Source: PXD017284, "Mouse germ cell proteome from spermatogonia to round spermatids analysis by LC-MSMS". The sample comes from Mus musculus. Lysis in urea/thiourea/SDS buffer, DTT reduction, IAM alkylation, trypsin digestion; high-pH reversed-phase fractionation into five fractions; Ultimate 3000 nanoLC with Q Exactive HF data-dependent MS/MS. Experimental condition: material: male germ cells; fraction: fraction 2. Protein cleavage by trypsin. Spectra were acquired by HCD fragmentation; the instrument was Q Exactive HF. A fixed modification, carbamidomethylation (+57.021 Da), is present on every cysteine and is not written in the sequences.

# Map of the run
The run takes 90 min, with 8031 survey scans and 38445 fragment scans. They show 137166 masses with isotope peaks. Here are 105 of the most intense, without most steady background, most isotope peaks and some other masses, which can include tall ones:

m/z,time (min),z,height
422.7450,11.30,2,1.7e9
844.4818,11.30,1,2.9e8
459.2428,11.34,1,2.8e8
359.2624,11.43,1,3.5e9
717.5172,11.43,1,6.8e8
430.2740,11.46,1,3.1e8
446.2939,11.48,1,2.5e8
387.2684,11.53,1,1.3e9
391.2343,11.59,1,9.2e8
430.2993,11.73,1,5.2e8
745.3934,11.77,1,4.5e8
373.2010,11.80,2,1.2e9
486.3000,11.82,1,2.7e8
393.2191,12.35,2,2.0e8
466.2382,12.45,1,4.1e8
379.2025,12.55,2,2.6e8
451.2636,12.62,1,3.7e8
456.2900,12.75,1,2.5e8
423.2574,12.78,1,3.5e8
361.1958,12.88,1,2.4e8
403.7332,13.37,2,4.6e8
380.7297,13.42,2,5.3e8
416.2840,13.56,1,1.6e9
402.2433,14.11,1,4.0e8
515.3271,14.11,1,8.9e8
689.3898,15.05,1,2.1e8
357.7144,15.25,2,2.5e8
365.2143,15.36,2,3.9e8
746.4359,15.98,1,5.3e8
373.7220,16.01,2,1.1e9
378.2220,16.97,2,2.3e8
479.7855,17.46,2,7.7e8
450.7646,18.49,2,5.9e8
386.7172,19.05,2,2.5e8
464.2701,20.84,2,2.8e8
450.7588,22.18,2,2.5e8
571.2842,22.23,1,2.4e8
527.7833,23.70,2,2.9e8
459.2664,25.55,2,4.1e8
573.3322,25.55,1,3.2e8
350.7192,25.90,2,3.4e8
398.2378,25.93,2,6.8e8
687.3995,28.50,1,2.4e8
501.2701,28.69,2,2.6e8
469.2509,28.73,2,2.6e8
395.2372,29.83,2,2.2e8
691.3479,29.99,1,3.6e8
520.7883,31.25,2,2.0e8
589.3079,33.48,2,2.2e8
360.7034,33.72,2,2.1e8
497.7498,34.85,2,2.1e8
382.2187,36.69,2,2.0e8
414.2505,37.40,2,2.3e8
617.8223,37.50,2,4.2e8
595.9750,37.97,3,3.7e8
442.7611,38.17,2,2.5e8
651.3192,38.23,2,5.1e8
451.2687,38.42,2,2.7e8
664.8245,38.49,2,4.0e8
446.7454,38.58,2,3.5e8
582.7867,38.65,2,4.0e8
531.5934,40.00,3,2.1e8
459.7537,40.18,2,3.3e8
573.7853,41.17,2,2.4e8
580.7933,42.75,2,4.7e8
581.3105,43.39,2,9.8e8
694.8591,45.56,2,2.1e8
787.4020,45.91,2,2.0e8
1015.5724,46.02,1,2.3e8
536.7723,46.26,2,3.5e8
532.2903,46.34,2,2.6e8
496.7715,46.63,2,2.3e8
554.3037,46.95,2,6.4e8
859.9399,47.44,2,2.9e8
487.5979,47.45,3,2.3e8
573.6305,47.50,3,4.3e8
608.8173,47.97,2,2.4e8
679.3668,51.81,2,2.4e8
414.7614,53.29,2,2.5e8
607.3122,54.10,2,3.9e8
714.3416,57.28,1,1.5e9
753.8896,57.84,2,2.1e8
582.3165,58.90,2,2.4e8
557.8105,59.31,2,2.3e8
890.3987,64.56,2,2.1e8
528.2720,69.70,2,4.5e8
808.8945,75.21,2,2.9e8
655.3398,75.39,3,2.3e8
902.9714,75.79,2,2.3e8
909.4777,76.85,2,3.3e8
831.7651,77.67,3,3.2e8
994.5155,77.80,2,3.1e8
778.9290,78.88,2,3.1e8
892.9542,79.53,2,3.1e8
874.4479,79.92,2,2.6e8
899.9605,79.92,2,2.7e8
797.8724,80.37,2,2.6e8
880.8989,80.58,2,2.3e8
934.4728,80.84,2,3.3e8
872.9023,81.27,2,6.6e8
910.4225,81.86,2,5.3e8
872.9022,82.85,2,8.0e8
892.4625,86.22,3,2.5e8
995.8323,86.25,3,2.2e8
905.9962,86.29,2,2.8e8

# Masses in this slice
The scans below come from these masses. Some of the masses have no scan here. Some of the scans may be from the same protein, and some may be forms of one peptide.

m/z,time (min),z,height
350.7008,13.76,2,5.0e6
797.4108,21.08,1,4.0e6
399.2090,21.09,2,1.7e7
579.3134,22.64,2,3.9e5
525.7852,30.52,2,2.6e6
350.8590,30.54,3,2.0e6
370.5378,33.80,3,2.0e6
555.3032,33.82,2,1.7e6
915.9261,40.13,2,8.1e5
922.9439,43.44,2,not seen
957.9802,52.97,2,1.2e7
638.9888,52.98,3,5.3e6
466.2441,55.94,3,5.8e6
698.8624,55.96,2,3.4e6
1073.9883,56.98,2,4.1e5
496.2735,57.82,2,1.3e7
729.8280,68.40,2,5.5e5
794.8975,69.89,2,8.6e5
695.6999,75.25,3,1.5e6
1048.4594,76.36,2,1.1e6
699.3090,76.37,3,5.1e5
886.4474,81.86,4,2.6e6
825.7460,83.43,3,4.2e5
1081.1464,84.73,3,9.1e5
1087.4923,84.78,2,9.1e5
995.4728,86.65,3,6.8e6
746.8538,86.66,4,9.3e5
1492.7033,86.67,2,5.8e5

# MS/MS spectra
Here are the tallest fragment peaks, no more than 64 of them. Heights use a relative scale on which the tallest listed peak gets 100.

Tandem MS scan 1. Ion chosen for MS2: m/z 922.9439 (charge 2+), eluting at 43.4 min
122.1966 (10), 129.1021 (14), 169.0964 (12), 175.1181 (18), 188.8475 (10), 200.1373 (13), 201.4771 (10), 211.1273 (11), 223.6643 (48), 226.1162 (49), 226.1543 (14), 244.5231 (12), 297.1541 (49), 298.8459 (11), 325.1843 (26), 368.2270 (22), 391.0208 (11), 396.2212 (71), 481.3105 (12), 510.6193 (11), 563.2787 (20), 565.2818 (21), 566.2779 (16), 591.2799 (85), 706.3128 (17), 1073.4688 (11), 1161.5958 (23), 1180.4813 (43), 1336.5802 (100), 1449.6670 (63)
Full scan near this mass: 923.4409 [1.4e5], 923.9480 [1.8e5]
Call: APQVIGVMQSQN(+0.98)SSAGNR
ID confidence: 85%
Source protein: Cleavage and polyadenylation specificity factor subunit 4 (Cpsf4, Q8BQZ5)
Fragment annotation:
- b2+, 169.0964
- y1+, 175.1181
- int. PQ, 226.1162
- b3+, 297.1541
- int. PQV, 325.1843
- a4+, 368.2270
- b4+, 396.2212
- y6+, 591.2799
- y7+, 706.3128
- y11+, 1180.4813
- y13+, 1336.5802
- y14+, 1449.6670

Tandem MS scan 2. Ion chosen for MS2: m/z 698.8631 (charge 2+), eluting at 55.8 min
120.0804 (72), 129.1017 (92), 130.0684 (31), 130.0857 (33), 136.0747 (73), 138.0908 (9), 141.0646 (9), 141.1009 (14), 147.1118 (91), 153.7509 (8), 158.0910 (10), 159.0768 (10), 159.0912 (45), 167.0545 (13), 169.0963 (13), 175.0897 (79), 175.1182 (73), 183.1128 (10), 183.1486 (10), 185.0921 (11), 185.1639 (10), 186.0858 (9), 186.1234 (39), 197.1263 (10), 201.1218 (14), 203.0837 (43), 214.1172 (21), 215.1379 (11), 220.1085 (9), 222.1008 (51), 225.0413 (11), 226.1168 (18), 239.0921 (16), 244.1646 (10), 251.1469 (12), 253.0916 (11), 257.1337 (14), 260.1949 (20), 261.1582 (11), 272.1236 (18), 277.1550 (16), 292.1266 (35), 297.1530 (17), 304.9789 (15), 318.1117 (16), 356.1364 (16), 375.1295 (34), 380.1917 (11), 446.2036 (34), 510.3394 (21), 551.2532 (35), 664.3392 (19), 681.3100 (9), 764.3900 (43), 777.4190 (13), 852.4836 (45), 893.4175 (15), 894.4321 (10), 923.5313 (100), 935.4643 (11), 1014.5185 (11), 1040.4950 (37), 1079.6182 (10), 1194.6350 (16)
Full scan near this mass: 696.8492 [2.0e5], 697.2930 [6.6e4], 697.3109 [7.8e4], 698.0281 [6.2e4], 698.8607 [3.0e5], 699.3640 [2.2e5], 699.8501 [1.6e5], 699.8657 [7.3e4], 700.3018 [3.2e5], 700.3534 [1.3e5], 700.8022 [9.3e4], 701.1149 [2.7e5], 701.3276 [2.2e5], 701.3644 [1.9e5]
Call: MADGVANVEHILK
ID confidence: 99%
Source protein: Cytosolic 5'-nucleotidase 3A (Nt5c3a, Q9D020)
Fragment annotation:
- y1-H2O+, 129.1017
- y1-NH3+, 130.0857
- y1+, 147.1118
- a2+, 175.0897
- b2+, 203.0837
- y2+, 260.1949
- int. DGV, 272.1236
- b3+, 318.1117
- b4+, 375.1295
- int. EHI, 380.1917
- y4+, 510.3394
- y7+, 852.4836
- y8+, 923.5313
- y10+, 1079.6182
- y11+, 1194.6350

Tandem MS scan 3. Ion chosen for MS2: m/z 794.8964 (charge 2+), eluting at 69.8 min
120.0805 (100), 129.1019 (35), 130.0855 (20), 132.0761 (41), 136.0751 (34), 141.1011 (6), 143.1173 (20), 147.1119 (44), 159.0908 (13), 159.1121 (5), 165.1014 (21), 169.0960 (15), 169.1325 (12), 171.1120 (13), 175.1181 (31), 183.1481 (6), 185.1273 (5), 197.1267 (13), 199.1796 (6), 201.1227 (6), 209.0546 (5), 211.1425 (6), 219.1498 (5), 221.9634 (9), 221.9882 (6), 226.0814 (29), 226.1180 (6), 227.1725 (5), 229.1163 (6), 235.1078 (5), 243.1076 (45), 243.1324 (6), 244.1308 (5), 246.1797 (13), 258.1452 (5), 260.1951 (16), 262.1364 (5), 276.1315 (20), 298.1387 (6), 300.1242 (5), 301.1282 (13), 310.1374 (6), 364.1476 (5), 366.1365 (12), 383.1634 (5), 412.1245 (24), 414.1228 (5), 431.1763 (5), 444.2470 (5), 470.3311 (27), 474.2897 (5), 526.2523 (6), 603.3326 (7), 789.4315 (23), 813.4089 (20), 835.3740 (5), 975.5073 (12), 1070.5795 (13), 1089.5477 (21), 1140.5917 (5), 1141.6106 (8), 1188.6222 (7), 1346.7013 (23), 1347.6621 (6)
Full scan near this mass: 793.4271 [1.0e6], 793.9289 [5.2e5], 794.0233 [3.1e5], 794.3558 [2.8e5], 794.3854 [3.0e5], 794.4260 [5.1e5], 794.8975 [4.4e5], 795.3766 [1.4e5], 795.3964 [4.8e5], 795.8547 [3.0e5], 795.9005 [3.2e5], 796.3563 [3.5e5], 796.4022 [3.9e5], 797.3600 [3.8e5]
Call: NQGTVNWSVEDIVK
ID confidence: 99%
Source protein: Importin subunit alpha-1 (Kpna2, P52293)
Fragment annotation:
- y1-H2O+, 129.1019
- y1-NH3+, 130.0855
- y1+, 147.1119
- immonium W, 159.0908
- b2-NH3+, 226.0814
- b2+, 243.1076
- y2+, 246.1797
- int. GTV, 258.1452
- b4-H2O+, 383.1634
- int. SVED, 431.1763
- y4+, 474.2897
- y5+, 603.3326
- y7+, 789.4315
- y8+, 975.5073
- y9+, 1089.5477
- y10+, 1188.6222

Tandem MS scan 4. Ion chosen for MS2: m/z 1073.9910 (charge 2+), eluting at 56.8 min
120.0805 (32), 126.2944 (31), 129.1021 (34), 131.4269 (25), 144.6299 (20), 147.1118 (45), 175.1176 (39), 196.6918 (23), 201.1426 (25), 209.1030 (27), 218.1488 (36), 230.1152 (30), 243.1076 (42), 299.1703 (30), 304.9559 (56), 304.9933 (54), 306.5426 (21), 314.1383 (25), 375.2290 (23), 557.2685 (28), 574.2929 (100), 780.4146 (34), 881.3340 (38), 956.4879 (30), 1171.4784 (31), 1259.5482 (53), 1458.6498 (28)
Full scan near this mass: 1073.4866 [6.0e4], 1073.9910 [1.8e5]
Call: no confident match

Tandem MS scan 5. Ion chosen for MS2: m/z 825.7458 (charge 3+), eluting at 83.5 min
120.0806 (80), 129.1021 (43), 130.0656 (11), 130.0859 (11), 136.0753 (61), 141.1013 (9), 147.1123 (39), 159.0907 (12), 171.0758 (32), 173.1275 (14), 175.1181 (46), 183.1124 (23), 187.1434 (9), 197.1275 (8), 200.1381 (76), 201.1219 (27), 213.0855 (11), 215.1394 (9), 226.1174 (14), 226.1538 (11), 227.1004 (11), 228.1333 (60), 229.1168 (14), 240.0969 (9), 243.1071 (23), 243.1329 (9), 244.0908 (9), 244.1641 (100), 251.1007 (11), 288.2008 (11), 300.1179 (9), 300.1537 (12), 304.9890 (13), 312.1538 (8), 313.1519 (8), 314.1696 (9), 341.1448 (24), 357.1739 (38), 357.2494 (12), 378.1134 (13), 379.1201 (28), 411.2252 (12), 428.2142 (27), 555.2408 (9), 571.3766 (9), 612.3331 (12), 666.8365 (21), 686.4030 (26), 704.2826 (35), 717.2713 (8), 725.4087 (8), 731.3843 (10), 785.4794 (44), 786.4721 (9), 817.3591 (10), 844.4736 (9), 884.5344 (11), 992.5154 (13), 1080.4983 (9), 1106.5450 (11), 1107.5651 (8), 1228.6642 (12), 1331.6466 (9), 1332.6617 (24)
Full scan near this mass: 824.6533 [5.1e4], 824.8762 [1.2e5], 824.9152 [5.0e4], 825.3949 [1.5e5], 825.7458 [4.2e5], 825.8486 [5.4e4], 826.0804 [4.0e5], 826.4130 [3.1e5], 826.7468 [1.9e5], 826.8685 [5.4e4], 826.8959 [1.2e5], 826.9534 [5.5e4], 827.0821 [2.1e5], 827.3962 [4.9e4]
Call: NLEALALDMM(+15.99)ESEQVVDLTLPK
ID confidence: 50%
Other possibilities: NLEALALDM(+15.99)MESEQVVDLTLPK 45%
Source protein: X-ray repair cross-complementing protein 6 (Xrcc6, P23475)
Fragment annotation under the best match:
- y1-H2O+, 129.1021
- y1-NH3+, 130.0859
- y1+, 147.1123
- a2+, 200.1381
- y2-H2O+, 226.1538
- b2+, 228.1333
- y2+, 244.1641
- int. ALD, 300.1537
- int. LEA, 314.1696
- b3+, 357.1739
- y3+, 357.2494
- b4+, 428.2142
- y5+, 571.3766
- b6+, 612.3331
- y6+, 686.4030
- b7+, 725.4087
- y7+, 785.4794
- y8+, 884.5344
- y11+, 1228.6642

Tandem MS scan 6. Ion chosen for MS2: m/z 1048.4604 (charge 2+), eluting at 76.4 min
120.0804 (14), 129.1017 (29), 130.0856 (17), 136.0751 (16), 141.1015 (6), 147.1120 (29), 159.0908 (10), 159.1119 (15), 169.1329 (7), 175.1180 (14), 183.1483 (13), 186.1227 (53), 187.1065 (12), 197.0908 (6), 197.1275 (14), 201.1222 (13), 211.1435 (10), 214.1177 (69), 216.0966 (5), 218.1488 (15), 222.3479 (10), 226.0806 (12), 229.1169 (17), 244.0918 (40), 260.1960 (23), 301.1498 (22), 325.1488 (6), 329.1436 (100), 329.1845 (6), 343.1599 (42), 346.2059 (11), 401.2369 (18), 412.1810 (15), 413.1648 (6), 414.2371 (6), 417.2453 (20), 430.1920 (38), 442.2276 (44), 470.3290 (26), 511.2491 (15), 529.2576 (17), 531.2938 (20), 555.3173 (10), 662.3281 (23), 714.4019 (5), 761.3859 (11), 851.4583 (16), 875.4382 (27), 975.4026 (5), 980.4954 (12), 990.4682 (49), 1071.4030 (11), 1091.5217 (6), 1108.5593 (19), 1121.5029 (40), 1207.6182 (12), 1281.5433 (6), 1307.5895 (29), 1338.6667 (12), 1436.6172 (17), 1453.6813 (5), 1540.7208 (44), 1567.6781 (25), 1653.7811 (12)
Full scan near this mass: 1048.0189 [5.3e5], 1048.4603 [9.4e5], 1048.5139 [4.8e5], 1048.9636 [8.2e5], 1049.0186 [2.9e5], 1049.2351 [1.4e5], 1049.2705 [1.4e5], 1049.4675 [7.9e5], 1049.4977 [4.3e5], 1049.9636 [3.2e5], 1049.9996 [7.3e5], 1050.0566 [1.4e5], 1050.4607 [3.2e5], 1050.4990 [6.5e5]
Call: SVNEVMEWMN(+0.98)NVMNAQAK
ID confidence: 95%
Source protein: Heat shock protein 105 kDa (Hsph1, Q61699)
Fragment annotation:
- y1-H2O+, 129.1017
- y1-NH3+, 130.0856
- y1+, 147.1120
- immonium W, 159.0908
- a2+, 159.1119
- b2+, 187.1065
- y2-NH3+, 201.1222
- y2+, 218.1488
- b3+, 301.1498
- int. VNE-H2O, 325.1488
- int. N(+0.98)NV, 329.1436
- y3-NH3+, 329.1845
- int. VNE, 343.1599
- y3+, 346.2059
- b4-H2O+, 412.1810
- b4-NH3+, 413.1648
- y4+, 417.2453
- b4+, 430.1920
- int. VNEV, 442.2276
- b5-H2O+, 511.2491
- b5+, 529.2576
- y5+, 531.2938
- y6+, 662.3281
- y7+, 761.3859
- y8+, 875.4382
- y9+, 990.4682
- y10+, 1121.5029
- y11+, 1307.5895
- y12+, 1436.6172
- y13+, 1567.6781

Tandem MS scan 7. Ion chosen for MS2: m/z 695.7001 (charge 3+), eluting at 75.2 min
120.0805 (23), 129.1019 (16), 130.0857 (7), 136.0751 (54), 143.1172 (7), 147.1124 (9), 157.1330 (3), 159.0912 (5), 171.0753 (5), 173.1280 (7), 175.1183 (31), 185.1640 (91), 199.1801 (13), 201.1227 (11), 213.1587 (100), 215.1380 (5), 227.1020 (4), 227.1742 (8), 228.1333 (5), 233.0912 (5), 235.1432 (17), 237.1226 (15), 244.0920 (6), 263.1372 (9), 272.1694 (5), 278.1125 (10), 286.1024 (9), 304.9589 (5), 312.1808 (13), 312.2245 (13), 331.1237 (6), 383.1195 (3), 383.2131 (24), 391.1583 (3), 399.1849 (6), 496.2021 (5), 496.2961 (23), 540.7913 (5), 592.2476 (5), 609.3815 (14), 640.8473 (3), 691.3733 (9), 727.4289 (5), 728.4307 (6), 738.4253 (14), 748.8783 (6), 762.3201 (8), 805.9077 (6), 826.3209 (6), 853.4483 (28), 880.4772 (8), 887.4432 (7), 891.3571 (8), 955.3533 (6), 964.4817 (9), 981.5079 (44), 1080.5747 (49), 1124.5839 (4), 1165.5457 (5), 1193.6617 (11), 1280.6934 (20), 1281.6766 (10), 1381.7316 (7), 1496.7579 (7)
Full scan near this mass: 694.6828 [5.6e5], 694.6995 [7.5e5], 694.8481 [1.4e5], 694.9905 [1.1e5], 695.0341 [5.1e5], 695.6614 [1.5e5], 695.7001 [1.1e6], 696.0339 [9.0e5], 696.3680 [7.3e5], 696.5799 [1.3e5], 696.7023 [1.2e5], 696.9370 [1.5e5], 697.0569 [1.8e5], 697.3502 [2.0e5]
Call: VLVYNN(+0.98)TSIVQDEILAHR
ID confidence: 90%
Other possibilities: VLVYN(+0.98)NTSIVQDEILAHR 10%
Source protein: DNA-directed RNA polymerases I and III subunit RPAC1 (Polr1c, P52432)
Fragment annotation under the best match:
- immonium Y, 136.0751
- int. SI-CO, 173.1280
- y1+, 175.1183
- a2+, 185.1640
- int. IL-CO, 199.1801
- int. SI, 201.1227
- b2+, 213.1587
- int. IL, 227.1742
- int. VQ, 228.1333
- int. VY-CO, 235.1432
- int. QD, 244.0920
- int. VY, 263.1372
- int. YN, 278.1125
- y2+, 312.1808
- b3+, 312.2245
- int. NN(+0.98)T, 331.1237
- y3+, 383.2131
- y4+, 496.2961
- y9++, 540.7913
- y5+, 609.3815
- y11++, 640.8473
- y12++, 691.3733
- y6+, 738.4253
- y13++, 748.8783
- y14++, 805.9077
- y7+, 853.4483
- y15++, 887.4432
- y8-NH3+, 964.4817
- y8+, 981.5079
- y9+, 1080.5747
- y10+, 1193.6617
- y11+, 1280.6934
- y12+, 1381.7316
- y13+, 1496.7579

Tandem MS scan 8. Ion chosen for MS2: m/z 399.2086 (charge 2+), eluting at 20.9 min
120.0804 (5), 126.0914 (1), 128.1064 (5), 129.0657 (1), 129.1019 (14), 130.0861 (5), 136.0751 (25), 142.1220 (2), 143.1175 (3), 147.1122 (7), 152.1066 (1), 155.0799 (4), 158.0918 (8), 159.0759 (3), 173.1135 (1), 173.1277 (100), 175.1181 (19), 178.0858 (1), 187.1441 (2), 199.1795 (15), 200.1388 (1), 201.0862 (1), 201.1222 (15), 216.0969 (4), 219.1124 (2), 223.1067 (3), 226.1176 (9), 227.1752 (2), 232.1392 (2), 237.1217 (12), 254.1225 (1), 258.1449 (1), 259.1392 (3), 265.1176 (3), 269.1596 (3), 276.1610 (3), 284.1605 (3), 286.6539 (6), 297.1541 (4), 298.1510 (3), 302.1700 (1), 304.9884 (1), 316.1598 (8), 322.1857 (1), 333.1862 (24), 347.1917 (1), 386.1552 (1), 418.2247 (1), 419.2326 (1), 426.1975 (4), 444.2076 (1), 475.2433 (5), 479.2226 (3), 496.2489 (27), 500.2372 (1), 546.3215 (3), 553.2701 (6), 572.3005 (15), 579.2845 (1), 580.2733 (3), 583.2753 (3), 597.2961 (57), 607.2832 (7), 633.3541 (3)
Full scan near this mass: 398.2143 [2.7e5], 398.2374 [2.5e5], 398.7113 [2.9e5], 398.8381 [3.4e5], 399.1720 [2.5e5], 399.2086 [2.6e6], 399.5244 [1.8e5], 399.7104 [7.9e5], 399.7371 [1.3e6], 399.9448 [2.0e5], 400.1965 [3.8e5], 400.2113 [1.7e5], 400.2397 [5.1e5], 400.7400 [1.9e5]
Call: SLTYGTR
ID confidence: 98%
Source protein: X-ray repair cross-complementing protein 6 (Xrcc6, P23475)
Fragment annotation:
- immonium Y, 136.0751
- y1-NH3+, 158.0918
- int. GT, 159.0759
- a2+, 173.1277
- y1+, 175.1181
- b2+, 201.1222
- int. TY-CO, 237.1217
- y2-NH3+, 259.1392
- int. TY, 265.1176
- b3-H2O+, 284.1605
- b3+, 302.1700
- y3-NH3+, 316.1598
- y3+, 333.1862
- y4-NH3+, 479.2226
- y4+, 496.2489
- y5-H2O+, 579.2845
- y5-NH3+, 580.2733
- y5+, 597.2961

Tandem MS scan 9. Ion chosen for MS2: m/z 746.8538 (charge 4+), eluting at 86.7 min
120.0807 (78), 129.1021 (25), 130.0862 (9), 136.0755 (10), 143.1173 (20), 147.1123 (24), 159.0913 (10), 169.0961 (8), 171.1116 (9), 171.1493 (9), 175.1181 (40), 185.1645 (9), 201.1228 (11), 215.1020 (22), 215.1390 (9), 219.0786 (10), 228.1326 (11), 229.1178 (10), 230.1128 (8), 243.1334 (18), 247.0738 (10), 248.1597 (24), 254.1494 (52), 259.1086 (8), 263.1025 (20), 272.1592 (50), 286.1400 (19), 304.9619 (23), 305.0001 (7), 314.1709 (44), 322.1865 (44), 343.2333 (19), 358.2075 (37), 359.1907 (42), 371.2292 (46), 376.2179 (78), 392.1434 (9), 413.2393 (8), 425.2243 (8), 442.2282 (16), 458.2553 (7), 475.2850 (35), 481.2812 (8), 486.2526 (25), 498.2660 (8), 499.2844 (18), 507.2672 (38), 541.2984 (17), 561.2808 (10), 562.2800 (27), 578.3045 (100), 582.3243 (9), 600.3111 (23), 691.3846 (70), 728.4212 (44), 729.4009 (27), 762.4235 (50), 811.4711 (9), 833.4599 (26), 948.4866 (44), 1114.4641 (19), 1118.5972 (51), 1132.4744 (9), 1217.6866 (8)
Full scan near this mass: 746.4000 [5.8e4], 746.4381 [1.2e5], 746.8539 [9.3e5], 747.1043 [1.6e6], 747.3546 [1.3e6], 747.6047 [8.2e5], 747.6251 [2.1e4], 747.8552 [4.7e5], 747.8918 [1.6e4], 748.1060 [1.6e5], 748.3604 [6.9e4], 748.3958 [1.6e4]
Call: VDVVQMDEDTLEFDMVGIDAAIANAFR
ID confidence: 99%
Source protein: DNA-directed RNA polymerases I and III subunit RPAC1 (Polr1c, P52432)
Fragment annotation:
- immonium F, 120.0807
- int. GI-CO, 143.1173
- int. GI, 171.1116
- y1+, 175.1181
- int. ID-CO, 201.1228
- b2+, 215.1020
- int. TL, 215.1390
- int. MD-CO, 219.0786
- int. VQ, 228.1326
- int. ID, 229.1178
- int. LE, 243.1334
- int. MD, 247.0738
- int. FD, 263.1025
- int. GID, 286.1400
- b3+, 314.1709
- y2+, 322.1865
- int. EFD, 392.1434
- b4+, 413.2393
- int. DVVQ, 442.2282
- y4+, 507.2672
- b5+, 541.2984
- y5-NH3+, 561.2808
- y5+, 578.3045
- y6+, 691.3846
- y7+, 762.4235
- y8+, 833.4599
- y9+, 948.4866
- b10-H2O+, 1114.4641
- y11+, 1118.5972
- b10+, 1132.4744

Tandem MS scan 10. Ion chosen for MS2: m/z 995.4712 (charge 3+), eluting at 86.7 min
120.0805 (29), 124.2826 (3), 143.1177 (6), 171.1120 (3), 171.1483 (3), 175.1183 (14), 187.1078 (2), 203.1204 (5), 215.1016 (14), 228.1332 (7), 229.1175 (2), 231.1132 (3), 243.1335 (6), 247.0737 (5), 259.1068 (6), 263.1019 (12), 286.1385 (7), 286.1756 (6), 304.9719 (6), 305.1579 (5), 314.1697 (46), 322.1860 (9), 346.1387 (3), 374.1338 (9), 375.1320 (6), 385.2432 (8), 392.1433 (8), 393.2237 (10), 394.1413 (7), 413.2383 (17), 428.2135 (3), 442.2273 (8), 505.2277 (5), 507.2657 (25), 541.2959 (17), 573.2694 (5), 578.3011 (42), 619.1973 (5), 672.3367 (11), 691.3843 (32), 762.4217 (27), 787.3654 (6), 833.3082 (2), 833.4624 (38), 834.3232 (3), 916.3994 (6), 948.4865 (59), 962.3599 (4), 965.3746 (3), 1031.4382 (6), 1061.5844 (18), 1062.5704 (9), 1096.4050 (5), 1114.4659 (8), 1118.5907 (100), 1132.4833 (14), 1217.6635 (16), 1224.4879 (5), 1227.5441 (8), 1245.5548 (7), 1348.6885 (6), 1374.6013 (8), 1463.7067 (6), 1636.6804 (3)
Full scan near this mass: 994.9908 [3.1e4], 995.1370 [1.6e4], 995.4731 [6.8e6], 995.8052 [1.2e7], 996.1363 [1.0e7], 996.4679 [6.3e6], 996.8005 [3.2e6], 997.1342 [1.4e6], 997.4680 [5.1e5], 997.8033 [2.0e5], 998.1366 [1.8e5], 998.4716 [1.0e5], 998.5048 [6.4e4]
Same neutral mass as scan 9, in a different charge state and at about the same time. Recurring here: that scan's y2+, y4+, y5+, y6+, y7+, y8+, y9+ and y11+.
Call: VDVVQMDEDTLEFDMVGIDAAIANAFR
ID confidence: 99%
Source protein: DNA-directed RNA polymerases I and III subunit RPAC1 (Polr1c, P52432)
Fragment annotation:
- immonium F, 120.0805
- int. GI-CO, 143.1177
- int. GI, 171.1120
- y1+, 175.1183
- a2+, 187.1078
- int. MV-CO, 203.1204
- b2+, 215.1016
- int. VQ, 228.1332
- int. ID, 229.1175
- int. MV, 231.1132
- int. LE, 243.1335
- int. MD, 247.0737
- int. FD, 263.1019
- int. GID, 286.1385
- a3+, 286.1756
- y2-NH3+, 305.1579
- b3+, 314.1697
- y2+, 322.1860
- int. DMV, 346.1387
- int. EFD-H2O, 374.1338
- int. QMD, 375.1320
- a4+, 385.2432
- int. EFD, 392.1433
- y3+, 393.2237
- int. FDM, 394.1413
- b4+, 413.2383
- int. DVVQ, 442.2273
- int. LEFD, 505.2277
- y4+, 507.2657
- b5+, 541.2959
- y5+, 578.3011
- b6+, 672.3367
- y6+, 691.3843
- y7+, 762.4217
- b7+, 787.3654
- y8+, 833.4624
- b8+, 916.3994
- y9+, 948.4865
- b9+, 1031.4382
- b10-H2O+, 1114.4659
- y11+, 1118.5907
- b10+, 1132.4833
- y12+, 1217.6635
- b11-H2O+, 1227.5441
- b11+, 1245.5548
- y13+, 1348.6885
- b12+, 1374.6013
- b14+, 1636.6804

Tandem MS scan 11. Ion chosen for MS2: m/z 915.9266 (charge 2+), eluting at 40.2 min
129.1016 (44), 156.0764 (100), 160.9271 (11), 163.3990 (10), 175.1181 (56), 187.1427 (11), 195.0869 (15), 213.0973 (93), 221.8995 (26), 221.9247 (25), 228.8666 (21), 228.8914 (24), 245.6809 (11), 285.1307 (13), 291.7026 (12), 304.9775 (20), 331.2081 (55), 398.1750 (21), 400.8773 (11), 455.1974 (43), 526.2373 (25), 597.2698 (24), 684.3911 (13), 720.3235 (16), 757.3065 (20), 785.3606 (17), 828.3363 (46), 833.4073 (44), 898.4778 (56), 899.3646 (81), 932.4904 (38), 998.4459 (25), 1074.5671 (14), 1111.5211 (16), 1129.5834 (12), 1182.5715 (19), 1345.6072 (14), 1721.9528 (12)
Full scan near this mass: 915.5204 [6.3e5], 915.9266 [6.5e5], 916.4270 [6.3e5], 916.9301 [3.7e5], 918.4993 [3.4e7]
Call: KDGGQYALVAACAAGGQGH
ID confidence: 99%
Source protein: Trifunctional enzyme subunit beta, mitochondrial (Hadhb, Q99JY0)
Fragment annotation:
- y1+, 156.0764
- y2-H2O+, 195.0869
- y2+, 213.0973
- y4+, 398.1750
- y5+, 455.1974
- y6+, 526.2373
- y7+, 597.2698
- b7+, 720.3235
- y8+, 757.3065
- y9+, 828.3363
- b8+, 833.4073
- y10+, 899.3646
- b9+, 932.4904
- y11+, 998.4459
- b11+, 1074.5671
- y12+, 1111.5211
- y13+, 1182.5715
- y14+, 1345.6072

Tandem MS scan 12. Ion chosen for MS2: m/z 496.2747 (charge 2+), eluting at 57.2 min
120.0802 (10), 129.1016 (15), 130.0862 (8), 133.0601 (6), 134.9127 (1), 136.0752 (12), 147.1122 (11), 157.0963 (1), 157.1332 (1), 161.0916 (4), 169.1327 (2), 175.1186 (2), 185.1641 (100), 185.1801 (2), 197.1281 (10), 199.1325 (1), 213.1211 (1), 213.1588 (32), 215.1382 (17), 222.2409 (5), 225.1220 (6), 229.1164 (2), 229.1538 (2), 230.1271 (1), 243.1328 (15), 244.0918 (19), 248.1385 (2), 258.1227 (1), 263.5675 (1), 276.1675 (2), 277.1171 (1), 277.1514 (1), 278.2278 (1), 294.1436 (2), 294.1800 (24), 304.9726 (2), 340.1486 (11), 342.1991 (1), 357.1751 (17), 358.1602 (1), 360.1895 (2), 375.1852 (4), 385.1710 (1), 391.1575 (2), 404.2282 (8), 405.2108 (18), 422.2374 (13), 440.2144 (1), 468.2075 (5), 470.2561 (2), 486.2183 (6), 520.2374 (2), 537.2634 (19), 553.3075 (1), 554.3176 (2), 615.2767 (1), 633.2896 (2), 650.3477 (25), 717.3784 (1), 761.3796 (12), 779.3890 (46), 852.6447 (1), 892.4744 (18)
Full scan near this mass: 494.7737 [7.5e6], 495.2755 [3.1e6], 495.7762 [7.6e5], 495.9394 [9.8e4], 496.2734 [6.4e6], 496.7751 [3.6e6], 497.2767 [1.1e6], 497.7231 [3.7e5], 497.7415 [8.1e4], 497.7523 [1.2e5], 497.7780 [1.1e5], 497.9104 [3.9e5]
Call: VLELDQFK
ID confidence: 99%
Source protein: X-ray repair cross-complementing protein 6 (Xrcc6, P23475)
Fragment annotation:
- immonium F, 120.0802
- y1-H2O+, 129.1016
- y1-NH3+, 130.0862
- y1+, 147.1122
- a2+, 185.1641
- b2+, 213.1588
- int. LE-CO, 215.1382
- int. LE-H2O, 225.1220
- int. LD, 229.1164
- int. LE, 243.1328
- int. DQ, 244.0918
- y2-H2O+, 276.1675
- y2-NH3+, 277.1514
- y2+, 294.1800
- int. ELD-H2O, 340.1486
- b3+, 342.1991
- int. LDQ, 357.1751
- int. ELD, 358.1602
- int. DQF, 391.1575
- y3-H2O+, 404.2282
- y3-NH3+, 405.2108
- y3+, 422.2374
- int. ELDQ, 486.2183
- y4-NH3+, 520.2374
- y4+, 537.2634
- y5+, 650.3477
- y6-H2O+, 761.3796
- y6+, 779.3890
- y7+, 892.4744

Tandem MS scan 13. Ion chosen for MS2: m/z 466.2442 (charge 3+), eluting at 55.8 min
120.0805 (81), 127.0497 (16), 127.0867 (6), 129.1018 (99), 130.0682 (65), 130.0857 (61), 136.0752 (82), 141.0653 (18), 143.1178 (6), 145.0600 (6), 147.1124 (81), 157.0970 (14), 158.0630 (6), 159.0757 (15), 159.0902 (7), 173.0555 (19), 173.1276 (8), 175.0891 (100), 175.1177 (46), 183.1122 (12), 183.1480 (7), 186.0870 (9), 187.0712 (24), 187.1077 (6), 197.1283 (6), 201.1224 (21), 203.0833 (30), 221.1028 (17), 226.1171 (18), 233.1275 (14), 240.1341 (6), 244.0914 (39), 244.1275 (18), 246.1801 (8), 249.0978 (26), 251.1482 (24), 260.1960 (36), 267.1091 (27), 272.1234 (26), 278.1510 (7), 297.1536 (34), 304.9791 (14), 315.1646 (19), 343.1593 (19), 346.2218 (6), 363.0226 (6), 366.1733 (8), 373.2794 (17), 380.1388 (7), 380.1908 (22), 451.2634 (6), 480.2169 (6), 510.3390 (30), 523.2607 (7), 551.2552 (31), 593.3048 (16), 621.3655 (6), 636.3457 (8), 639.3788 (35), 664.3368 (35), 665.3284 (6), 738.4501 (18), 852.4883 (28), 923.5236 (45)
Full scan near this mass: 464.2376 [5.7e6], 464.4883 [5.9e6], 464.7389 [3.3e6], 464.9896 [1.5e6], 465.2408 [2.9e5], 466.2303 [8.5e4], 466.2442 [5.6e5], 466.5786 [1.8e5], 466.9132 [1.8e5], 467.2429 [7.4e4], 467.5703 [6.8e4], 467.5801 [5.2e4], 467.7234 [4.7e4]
Same neutral mass as scan 2, at another charge and at about the same time. Recurring here: scan 2's b2+, y1+, y2+, y4+, y7+ and y8+.
Call: MADGVANVEHILK
ID confidence: 99%
Source protein: Cytosolic 5'-nucleotidase 3A (Nt5c3a, Q9D020)
Fragment annotation:
- y1-H2O+, 129.1018
- y1-NH3+, 130.0857
- y1+, 147.1124
- a2+, 175.0891
- b2+, 203.0833
- int. ADG, 244.0914
- y2+, 260.1960
- int. DGV, 272.1234
- int. NVE, 343.1593
- int. VEH, 366.1733
- y3+, 373.2794
- int. EHI, 380.1908
- int. NVEH, 480.2169
- y4+, 510.3390
- y5-H2O+, 621.3655
- y5+, 639.3788
- y6+, 738.4501
- y7+, 852.4883
- y8+, 923.5236

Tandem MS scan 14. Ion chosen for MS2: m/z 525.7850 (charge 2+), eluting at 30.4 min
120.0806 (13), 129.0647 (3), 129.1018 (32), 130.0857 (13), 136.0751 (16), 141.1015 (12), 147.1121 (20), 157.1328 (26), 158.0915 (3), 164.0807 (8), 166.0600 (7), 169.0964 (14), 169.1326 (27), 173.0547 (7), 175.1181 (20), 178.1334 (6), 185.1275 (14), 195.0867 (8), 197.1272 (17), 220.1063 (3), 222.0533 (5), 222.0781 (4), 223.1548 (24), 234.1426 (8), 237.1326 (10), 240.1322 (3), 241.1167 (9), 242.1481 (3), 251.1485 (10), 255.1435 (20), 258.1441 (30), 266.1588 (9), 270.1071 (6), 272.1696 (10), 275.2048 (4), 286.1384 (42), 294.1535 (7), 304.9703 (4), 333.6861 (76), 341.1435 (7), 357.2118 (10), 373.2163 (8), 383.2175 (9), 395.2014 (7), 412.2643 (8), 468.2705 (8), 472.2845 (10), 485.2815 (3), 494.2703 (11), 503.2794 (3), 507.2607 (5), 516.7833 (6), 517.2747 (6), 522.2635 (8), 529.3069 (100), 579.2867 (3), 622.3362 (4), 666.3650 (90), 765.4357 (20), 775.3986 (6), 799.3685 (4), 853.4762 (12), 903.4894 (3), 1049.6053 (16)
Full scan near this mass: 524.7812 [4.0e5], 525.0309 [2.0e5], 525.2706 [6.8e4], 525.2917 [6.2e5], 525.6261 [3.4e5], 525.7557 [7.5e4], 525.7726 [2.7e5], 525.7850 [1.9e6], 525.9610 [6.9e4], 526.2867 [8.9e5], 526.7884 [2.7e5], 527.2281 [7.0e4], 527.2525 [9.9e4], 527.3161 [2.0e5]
Call: N(+0.98)GLVHGVTPR
ID confidence: 99%
Source protein: Protein Jumonji (Jarid2, Q62315)
Fragment annotation:
- y1-NH3+, 158.0915
- b2+, 173.0547
- y1+, 175.1181
- int. HG, 195.0867
- int. VH, 237.1326
- y2-NH3+, 255.1435
- a3+, 258.1441
- y2+, 272.1696
- b3+, 286.1384
- int. VHG, 294.1535
- y6++, 333.6861
- y3+, 373.2163
- y7++, 383.2175
- int. HGVT, 395.2014
- y9++, 468.2705
- y4+, 472.2845
- a5+, 494.2703
- precursor-H2O++, 516.7833
- precursor-NH3++, 517.2747
- b5+, 522.2635
- y5+, 529.3069
- b6+, 579.2867
- y6+, 666.3650
- y7+, 765.4357

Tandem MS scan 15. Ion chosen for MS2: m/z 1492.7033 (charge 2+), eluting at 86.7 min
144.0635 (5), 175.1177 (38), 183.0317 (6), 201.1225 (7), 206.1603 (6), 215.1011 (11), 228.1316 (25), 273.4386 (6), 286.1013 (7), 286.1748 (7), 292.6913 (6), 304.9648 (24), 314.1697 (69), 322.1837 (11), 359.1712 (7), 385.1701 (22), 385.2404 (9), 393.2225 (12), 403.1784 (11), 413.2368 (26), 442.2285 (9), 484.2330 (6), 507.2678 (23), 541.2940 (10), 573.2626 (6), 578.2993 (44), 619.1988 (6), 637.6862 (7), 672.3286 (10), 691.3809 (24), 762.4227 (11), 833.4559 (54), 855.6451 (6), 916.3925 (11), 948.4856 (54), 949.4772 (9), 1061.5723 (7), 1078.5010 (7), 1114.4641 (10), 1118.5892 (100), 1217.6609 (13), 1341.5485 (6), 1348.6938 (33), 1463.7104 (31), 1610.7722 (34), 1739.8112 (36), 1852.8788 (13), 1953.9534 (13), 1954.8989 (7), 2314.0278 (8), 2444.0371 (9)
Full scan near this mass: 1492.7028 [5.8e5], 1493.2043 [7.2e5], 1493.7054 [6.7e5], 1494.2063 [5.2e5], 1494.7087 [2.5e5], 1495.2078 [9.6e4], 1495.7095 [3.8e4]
Same neutral mass as scan 10, in a different charge state and at about the same time. Recurring here: scan 10's y5+, y6+, y7+, y8+, y9+, y11+, y12+ and y13+.
Call: VDVVQMDEDTLEFDMVGIDAAIANAFR
ID confidence: 99%
Source protein: DNA-directed RNA polymerases I and III subunit RPAC1 (Polr1c, P52432)
Fragment annotation:
- y1+, 175.1177
- b2+, 215.1011
- int. VQ, 228.1316
- a3+, 286.1748
- b3+, 314.1697
- y2+, 322.1837
- int. VQM, 359.1712
- a4+, 385.2404
- y3+, 393.2225
- b4+, 413.2368
- int. DVVQ, 442.2285
- y4+, 507.2678
- b5+, 541.2940
- y5+, 578.2993
- b6+, 672.3286
- y6+, 691.3809
- y7+, 762.4227
- y8+, 833.4559
- b8+, 916.3925
- y9+, 948.4856
- y10+, 1061.5723
- b10-H2O+, 1114.4641
- y11+, 1118.5892
- y12+, 1217.6609
- y13+, 1348.6938
- y14+, 1463.7104
- y15+, 1610.7722
- y16+, 1739.8112
- y17+, 1852.8788
- y18+, 1953.9534

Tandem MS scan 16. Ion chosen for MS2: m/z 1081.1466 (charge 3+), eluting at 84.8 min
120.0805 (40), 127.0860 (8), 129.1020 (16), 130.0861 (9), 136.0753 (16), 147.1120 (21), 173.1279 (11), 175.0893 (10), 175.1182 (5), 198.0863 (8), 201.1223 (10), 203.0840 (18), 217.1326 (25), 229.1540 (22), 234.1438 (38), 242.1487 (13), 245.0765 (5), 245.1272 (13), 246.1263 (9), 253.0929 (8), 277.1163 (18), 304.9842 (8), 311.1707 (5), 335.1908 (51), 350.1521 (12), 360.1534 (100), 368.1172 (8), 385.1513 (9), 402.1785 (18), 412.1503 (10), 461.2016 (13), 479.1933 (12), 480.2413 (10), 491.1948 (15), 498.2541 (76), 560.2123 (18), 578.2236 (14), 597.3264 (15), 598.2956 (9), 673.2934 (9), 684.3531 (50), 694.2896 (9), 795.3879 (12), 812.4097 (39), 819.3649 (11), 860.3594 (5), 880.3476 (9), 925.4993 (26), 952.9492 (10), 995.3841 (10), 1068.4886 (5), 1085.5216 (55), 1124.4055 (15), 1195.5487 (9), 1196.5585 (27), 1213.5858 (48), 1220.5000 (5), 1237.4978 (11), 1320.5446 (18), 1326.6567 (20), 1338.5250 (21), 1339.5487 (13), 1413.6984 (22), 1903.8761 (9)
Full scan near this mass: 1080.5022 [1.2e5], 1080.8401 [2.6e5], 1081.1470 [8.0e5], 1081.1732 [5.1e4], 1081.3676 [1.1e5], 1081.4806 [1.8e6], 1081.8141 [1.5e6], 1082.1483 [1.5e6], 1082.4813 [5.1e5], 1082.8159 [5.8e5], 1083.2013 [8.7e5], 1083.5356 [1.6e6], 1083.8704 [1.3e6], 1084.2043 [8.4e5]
Call: AMFESQGEDELTPFDMSIQCIQSVYTSK
ID confidence: 99%
Source protein: X-ray repair cross-complementing protein 6 (Xrcc6, P23475)
Fragment annotation:
- immonium F, 120.0805
- y1-H2O+, 129.1020
- y1-NH3+, 130.0861
- immonium Y, 136.0753
- y1+, 147.1120
- int. SI-CO, 173.1279
- a2+, 175.0893
- int. SI, 201.1223
- b2+, 203.0840
- int. PF-CO, 217.1326
- y2+, 234.1438
- int. IQ, 242.1487
- int. ED, 245.0765
- int. PF, 245.1272
- int. FE, 277.1163
- y3+, 335.1908
- b3+, 350.1521
- int. PFD, 360.1534
- int. IQC, 402.1785
- int. TPFD, 461.2016
- b4+, 479.1933
- y4-H2O+, 480.2413
- int. PFDM, 491.1948
- y4+, 498.2541
- int. PFDMS, 578.2236
- y5+, 597.3264
- y10-H2O++, 598.2956
- y6+, 684.3531
- b6+, 694.2896
- y7-NH3+, 795.3879
- y7+, 812.4097
- b8+, 880.3476
- y8+, 925.4993
- y9-NH3+, 1068.4886
- y9+, 1085.5216
- b10+, 1124.4055
- y10-NH3+, 1196.5585
- y10+, 1213.5858
- b11+, 1237.4978
- b12-H2O+, 1320.5446
- y11+, 1326.6567
- y12+, 1413.6984
- y16+, 1903.8761

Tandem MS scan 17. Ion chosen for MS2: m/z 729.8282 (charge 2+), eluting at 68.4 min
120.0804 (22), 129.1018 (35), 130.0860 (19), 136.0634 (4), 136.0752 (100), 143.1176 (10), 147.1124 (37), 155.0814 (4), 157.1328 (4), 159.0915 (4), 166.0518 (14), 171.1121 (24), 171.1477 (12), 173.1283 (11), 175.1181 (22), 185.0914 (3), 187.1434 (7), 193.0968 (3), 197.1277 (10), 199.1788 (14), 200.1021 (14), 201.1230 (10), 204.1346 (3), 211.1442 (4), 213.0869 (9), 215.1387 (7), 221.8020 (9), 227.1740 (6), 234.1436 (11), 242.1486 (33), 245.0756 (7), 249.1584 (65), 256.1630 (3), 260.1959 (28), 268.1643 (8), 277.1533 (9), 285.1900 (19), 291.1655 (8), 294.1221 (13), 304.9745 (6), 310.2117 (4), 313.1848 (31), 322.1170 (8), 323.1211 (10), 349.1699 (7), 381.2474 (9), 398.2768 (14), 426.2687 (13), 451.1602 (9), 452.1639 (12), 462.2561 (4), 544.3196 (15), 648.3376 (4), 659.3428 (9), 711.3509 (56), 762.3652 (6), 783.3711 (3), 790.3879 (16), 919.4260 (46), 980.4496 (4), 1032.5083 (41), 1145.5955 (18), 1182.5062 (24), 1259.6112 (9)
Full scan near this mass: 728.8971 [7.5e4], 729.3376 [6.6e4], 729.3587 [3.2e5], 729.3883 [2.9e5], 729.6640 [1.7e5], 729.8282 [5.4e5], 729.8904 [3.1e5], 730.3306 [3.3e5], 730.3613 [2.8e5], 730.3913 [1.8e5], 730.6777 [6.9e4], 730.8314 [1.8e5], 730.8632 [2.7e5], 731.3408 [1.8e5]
Call: YISDSMNWLN(+0.98)SK
ID confidence: 99%
Source protein: Heat shock 70 kDa protein 4L (Hspa4l, P48722)
Fragment annotation:
- y1-H2O+, 129.1018
- y1-NH3+, 130.0860
- immonium Y, 136.0752
- y1+, 147.1124
- immonium W, 159.0915
- y2+, 234.1436
- a2+, 249.1584
- b2+, 277.1533
- y3+, 349.1699
- y4+, 462.2561
- y5+, 648.3376
- y6+, 762.3652
- y8+, 980.4496
- y10+, 1182.5062

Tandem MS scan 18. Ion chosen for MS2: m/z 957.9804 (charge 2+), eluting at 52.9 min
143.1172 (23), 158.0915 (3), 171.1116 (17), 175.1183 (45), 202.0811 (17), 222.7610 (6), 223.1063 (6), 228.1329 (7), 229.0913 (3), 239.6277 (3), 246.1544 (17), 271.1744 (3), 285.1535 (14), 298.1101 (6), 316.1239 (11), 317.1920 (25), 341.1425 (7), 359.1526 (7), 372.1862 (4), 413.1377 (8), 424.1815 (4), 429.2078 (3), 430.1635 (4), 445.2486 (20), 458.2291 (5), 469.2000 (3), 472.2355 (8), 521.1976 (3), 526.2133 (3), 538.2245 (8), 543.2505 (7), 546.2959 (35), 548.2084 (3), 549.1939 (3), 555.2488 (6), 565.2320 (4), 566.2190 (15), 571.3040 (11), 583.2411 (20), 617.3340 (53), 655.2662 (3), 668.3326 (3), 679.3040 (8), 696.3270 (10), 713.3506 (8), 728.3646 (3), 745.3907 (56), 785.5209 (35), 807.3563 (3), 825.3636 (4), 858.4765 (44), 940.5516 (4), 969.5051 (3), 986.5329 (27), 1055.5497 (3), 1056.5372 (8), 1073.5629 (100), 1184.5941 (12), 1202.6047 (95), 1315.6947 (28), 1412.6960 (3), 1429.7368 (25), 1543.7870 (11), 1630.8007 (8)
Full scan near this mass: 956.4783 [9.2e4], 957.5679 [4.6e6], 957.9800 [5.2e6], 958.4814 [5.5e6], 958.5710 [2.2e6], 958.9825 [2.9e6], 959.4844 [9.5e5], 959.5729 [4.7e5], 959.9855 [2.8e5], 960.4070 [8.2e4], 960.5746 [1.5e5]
Call: GINSNNLESQLQATQAAR
ID confidence: 99%
Source protein: Importin subunit alpha-1 (Kpna2, P52293)
Fragment annotation:
- a2+, 143.1172
- y1-NH3+, 158.0915
- b2+, 171.1116
- y1+, 175.1183
- int. NS, 202.0811
- int. IN, 228.1329
- int. NN, 229.0913
- y2+, 246.1544
- b3+, 285.1535
- int. NSN-H2O, 298.1101
- int. NSN, 316.1239
- y3+, 317.1920
- b4+, 372.1862
- int. INSN, 429.2078
- int. NSNN, 430.1635
- y4+, 445.2486
- b5-NH3+, 469.2000
- y5+, 546.2959
- b6-NH3+, 583.2411
- y6+, 617.3340
- b7-NH3+, 696.3270
- b7+, 713.3506
- y7-NH3+, 728.3646
- y7+, 745.3907
- b8-NH3+, 825.3636
- y8+, 858.4765
- y9-NH3+, 969.5051
- y9+, 986.5329
- y10-H2O+, 1055.5497
- y10-NH3+, 1056.5372
- y10+, 1073.5629
- y11-H2O+, 1184.5941
- y11+, 1202.6047
- y12+, 1315.6947
- y13-NH3+, 1412.6960
- y13+, 1429.7368
- y14+, 1543.7870
- y15+, 1630.8007

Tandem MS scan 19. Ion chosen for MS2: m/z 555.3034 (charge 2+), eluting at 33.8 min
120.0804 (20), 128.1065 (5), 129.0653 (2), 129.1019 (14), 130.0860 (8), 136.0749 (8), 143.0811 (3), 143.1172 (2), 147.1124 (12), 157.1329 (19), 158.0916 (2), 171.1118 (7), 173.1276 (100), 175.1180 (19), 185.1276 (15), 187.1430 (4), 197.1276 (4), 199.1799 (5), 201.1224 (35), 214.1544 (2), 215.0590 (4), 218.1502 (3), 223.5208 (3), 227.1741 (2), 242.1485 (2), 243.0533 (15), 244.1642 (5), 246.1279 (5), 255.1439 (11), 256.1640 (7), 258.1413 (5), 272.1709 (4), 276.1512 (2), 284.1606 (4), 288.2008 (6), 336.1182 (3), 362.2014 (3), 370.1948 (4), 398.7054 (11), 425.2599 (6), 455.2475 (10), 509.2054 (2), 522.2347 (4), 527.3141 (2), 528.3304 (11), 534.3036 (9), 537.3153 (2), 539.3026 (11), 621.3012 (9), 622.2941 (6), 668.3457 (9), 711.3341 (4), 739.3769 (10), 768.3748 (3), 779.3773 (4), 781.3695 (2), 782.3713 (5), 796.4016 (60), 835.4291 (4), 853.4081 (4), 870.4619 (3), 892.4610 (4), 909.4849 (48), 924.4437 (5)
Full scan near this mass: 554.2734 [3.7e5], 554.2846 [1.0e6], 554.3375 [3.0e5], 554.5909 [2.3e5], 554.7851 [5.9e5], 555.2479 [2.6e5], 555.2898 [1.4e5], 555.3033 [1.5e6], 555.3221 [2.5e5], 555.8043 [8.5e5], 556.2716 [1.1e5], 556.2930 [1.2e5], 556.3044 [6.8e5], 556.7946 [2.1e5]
Call: SILGAENHLR
ID confidence: 99%
Source protein: Centromere protein U (Cenpu, Q8C4M7)
Fragment annotation:
- int. GA, 129.0653
- int. LG-CO, 143.1172
- y1-NH3+, 158.0916
- int. LG, 171.1118
- a2+, 173.1276
- y1+, 175.1180
- int. IL-CO, 199.1799
- b2+, 201.1224
- int. IL, 227.1741
- int. LGA, 242.1485
- y2+, 288.2008
- y6++, 370.1948
- y7++, 398.7054
- y3+, 425.2599
- y8++, 455.2475
- y4+, 539.3026
- y5+, 668.3457
- y6+, 739.3769
- y7-NH3+, 779.3773
- y7+, 796.4016
- y8-NH3+, 892.4610
- y8+, 909.4849

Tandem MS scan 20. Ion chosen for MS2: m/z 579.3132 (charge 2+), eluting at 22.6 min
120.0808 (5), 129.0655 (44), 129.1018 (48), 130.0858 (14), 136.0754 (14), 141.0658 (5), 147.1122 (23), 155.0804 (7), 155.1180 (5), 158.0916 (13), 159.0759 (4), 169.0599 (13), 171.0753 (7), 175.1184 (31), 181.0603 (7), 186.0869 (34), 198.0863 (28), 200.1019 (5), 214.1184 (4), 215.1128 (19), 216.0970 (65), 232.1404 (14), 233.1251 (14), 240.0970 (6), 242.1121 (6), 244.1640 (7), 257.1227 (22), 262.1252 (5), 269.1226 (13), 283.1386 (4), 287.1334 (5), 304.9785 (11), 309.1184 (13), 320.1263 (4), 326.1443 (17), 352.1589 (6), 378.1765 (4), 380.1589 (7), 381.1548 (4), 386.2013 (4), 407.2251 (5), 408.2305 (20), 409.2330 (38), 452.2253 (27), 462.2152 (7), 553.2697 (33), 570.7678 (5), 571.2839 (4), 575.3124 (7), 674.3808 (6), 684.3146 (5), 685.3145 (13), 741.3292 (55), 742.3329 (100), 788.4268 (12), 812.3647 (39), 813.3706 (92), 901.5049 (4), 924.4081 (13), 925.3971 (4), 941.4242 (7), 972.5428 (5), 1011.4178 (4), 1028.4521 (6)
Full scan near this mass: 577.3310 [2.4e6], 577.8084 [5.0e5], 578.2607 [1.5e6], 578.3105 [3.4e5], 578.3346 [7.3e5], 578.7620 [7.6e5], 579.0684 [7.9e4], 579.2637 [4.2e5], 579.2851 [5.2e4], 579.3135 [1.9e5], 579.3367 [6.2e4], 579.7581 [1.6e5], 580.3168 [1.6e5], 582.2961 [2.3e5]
Call: GQALNVTAQQK
ID confidence: 99%
Source protein: Zinc finger protein 639 (Znf639, Q99KZ6)
Fragment annotation:
- y1-H2O+, 129.1018
- y1-NH3+, 130.0858
- y1+, 147.1122
- a2+, 158.0916
- b2-NH3+, 169.0599
- b2+, 186.0869
- b3-NH3+, 240.0970
- b3+, 257.1227
- y3-NH3+, 386.2013
- y5+, 575.3124
- y6+, 674.3808
- y7+, 788.4268
- y8+, 901.5049
- y9+, 972.5428

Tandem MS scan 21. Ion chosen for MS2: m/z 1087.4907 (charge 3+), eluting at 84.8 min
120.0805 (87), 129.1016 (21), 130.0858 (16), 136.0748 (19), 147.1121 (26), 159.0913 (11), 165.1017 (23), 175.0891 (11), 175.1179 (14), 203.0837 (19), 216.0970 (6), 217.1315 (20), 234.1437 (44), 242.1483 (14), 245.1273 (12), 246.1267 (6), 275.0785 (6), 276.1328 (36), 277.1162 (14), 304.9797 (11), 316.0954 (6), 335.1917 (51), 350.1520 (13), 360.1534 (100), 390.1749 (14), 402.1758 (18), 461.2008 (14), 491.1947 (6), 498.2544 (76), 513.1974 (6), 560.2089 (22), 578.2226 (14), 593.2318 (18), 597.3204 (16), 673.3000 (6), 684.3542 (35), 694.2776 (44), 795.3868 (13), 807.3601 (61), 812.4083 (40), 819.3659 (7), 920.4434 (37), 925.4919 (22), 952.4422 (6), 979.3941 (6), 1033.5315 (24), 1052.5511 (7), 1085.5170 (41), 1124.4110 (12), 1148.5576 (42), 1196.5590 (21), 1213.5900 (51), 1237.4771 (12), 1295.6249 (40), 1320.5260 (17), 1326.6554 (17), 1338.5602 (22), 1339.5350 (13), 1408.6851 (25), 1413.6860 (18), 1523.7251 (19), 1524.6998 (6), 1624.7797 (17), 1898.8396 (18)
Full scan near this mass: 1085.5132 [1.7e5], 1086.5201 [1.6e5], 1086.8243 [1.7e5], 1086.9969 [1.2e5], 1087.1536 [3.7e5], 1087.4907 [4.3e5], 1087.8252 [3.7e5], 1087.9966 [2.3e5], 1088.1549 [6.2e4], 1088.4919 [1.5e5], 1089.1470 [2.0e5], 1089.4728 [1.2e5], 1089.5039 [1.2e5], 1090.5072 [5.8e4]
Call: AMFESQGEDELTPFDM(+15.99)SIQCIQSVYTSK isolated at M+3
ID confidence: 85%
Source protein: X-ray repair cross-complementing protein 6 (Xrcc6, P23475)
Fragment annotation:
- immonium F, 120.0805
- y1-H2O+, 129.1016
- y1-NH3+, 130.0858
- immonium Y, 136.0748
- y1+, 147.1121
- y3-H2O++, 159.0913
- a2+, 175.0891
- b2+, 203.0837
- int. SQ, 216.0970
- int. PF-CO, 217.1315
- y2+, 234.1437
- int. IQ, 242.1483
- int. PF, 245.1273
- int. FE, 277.1162
- y3+, 335.1917
- b3+, 350.1520
- int. PFD, 360.1534
- int. IQC, 402.1758
- int. TPFD, 461.2008
- y4+, 498.2544
- y5+, 597.3204
- y6+, 684.3542
- b6+, 694.2776
- y7-NH3+, 795.3868
- y7+, 812.4083
- y8+, 925.4919
- y9+, 1085.5170
- b10+, 1124.4110
- y10-NH3+, 1196.5590
- y10+, 1213.5900
- b11+, 1237.4771
- b12-H2O+, 1320.5260
- y11+, 1326.6554
- b12+, 1338.5602
- y12+, 1413.6860

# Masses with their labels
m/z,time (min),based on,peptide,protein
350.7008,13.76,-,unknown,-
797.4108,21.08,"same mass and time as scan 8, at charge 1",SLTYGTR,Xrcc6
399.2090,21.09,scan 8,SLTYGTR,Xrcc6
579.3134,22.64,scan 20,GQALNVTAQQK,Znf639
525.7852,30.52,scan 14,N(+0.98)GLVHGVTPR,Jarid2
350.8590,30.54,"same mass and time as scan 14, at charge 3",N(+0.98)GLVHGVTPR,Jarid2
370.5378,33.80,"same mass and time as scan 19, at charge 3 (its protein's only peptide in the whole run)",SILGAENHLR,Cenpu (rests on one peptide)
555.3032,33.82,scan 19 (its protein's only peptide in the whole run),SILGAENHLR,Cenpu (rests on one peptide)
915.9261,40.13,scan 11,KDGGQYALVAACAAGGQGH,Hadhb
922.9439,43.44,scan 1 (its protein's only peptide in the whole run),APQVIGVMQSQN(+0.98)SSAGNR,Cpsf4 (rests on one peptide)
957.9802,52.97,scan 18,GINSNNLESQLQATQAAR,Kpna2
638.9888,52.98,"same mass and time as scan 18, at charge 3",GINSNNLESQLQATQAAR,Kpna2
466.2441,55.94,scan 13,MADGVANVEHILK,Nt5c3a
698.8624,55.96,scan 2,MADGVANVEHILK,Nt5c3a
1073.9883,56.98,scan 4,unknown,-
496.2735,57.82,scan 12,VLELDQFK,Xrcc6
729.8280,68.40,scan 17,YISDSMNWLN(+0.98)SK,Hspa4l
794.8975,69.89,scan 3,NQGTVNWSVEDIVK,Kpna2
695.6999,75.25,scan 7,VLVYNN(+0.98)TSIVQDEILAHR (site uncertain),Polr1c
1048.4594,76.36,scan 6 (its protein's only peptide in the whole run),SVNEVMEWMN(+0.98)NVMNAQAK,Hsph1 (rests on one peptide)
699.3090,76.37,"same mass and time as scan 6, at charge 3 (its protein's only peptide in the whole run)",SVNEVMEWMN(+0.98)NVMNAQAK,Hsph1 (rests on one peptide)
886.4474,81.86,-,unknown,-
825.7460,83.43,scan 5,NLEALALDMM(+15.99)ESEQVVDLTLPK (site uncertain),Xrcc6
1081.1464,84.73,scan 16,AMFESQGEDELTPFDMSIQCIQSVYTSK,Xrcc6
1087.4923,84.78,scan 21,AMFESQGEDELTPFDM(+15.99)SIQCIQSVYTSK isolated at M+3,Xrcc6
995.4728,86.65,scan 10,VDVVQMDEDTLEFDMVGIDAAIANAFR,Polr1c
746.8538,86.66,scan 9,VDVVQMDEDTLEFDMVGIDAAIANAFR,Polr1c
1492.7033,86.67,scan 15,VDVVQMDEDTLEFDMVGIDAAIANAFR,Polr1c

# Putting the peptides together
- Scans 3 and 18: 2 peptides of Importin subunit alpha-1 (Kpna2, P52293). These scans cover residues 70-101 of its 529 residues.
- Scans 5, 8, 12, 16 and 21: 4 peptides of X-ray repair cross-complementing protein 6 (Xrcc6, P23475). These scans cover residues 45-72, 114-121, 317-323 and 487-508 of its 608 residues.
- Scans 7, 9, 10 and 15: 2 peptides of DNA-directed RNA polymerases I and III subunit RPAC1 (Polr1c, P52432). These scans cover residues 51-77 and 92-109 of its 346 residues.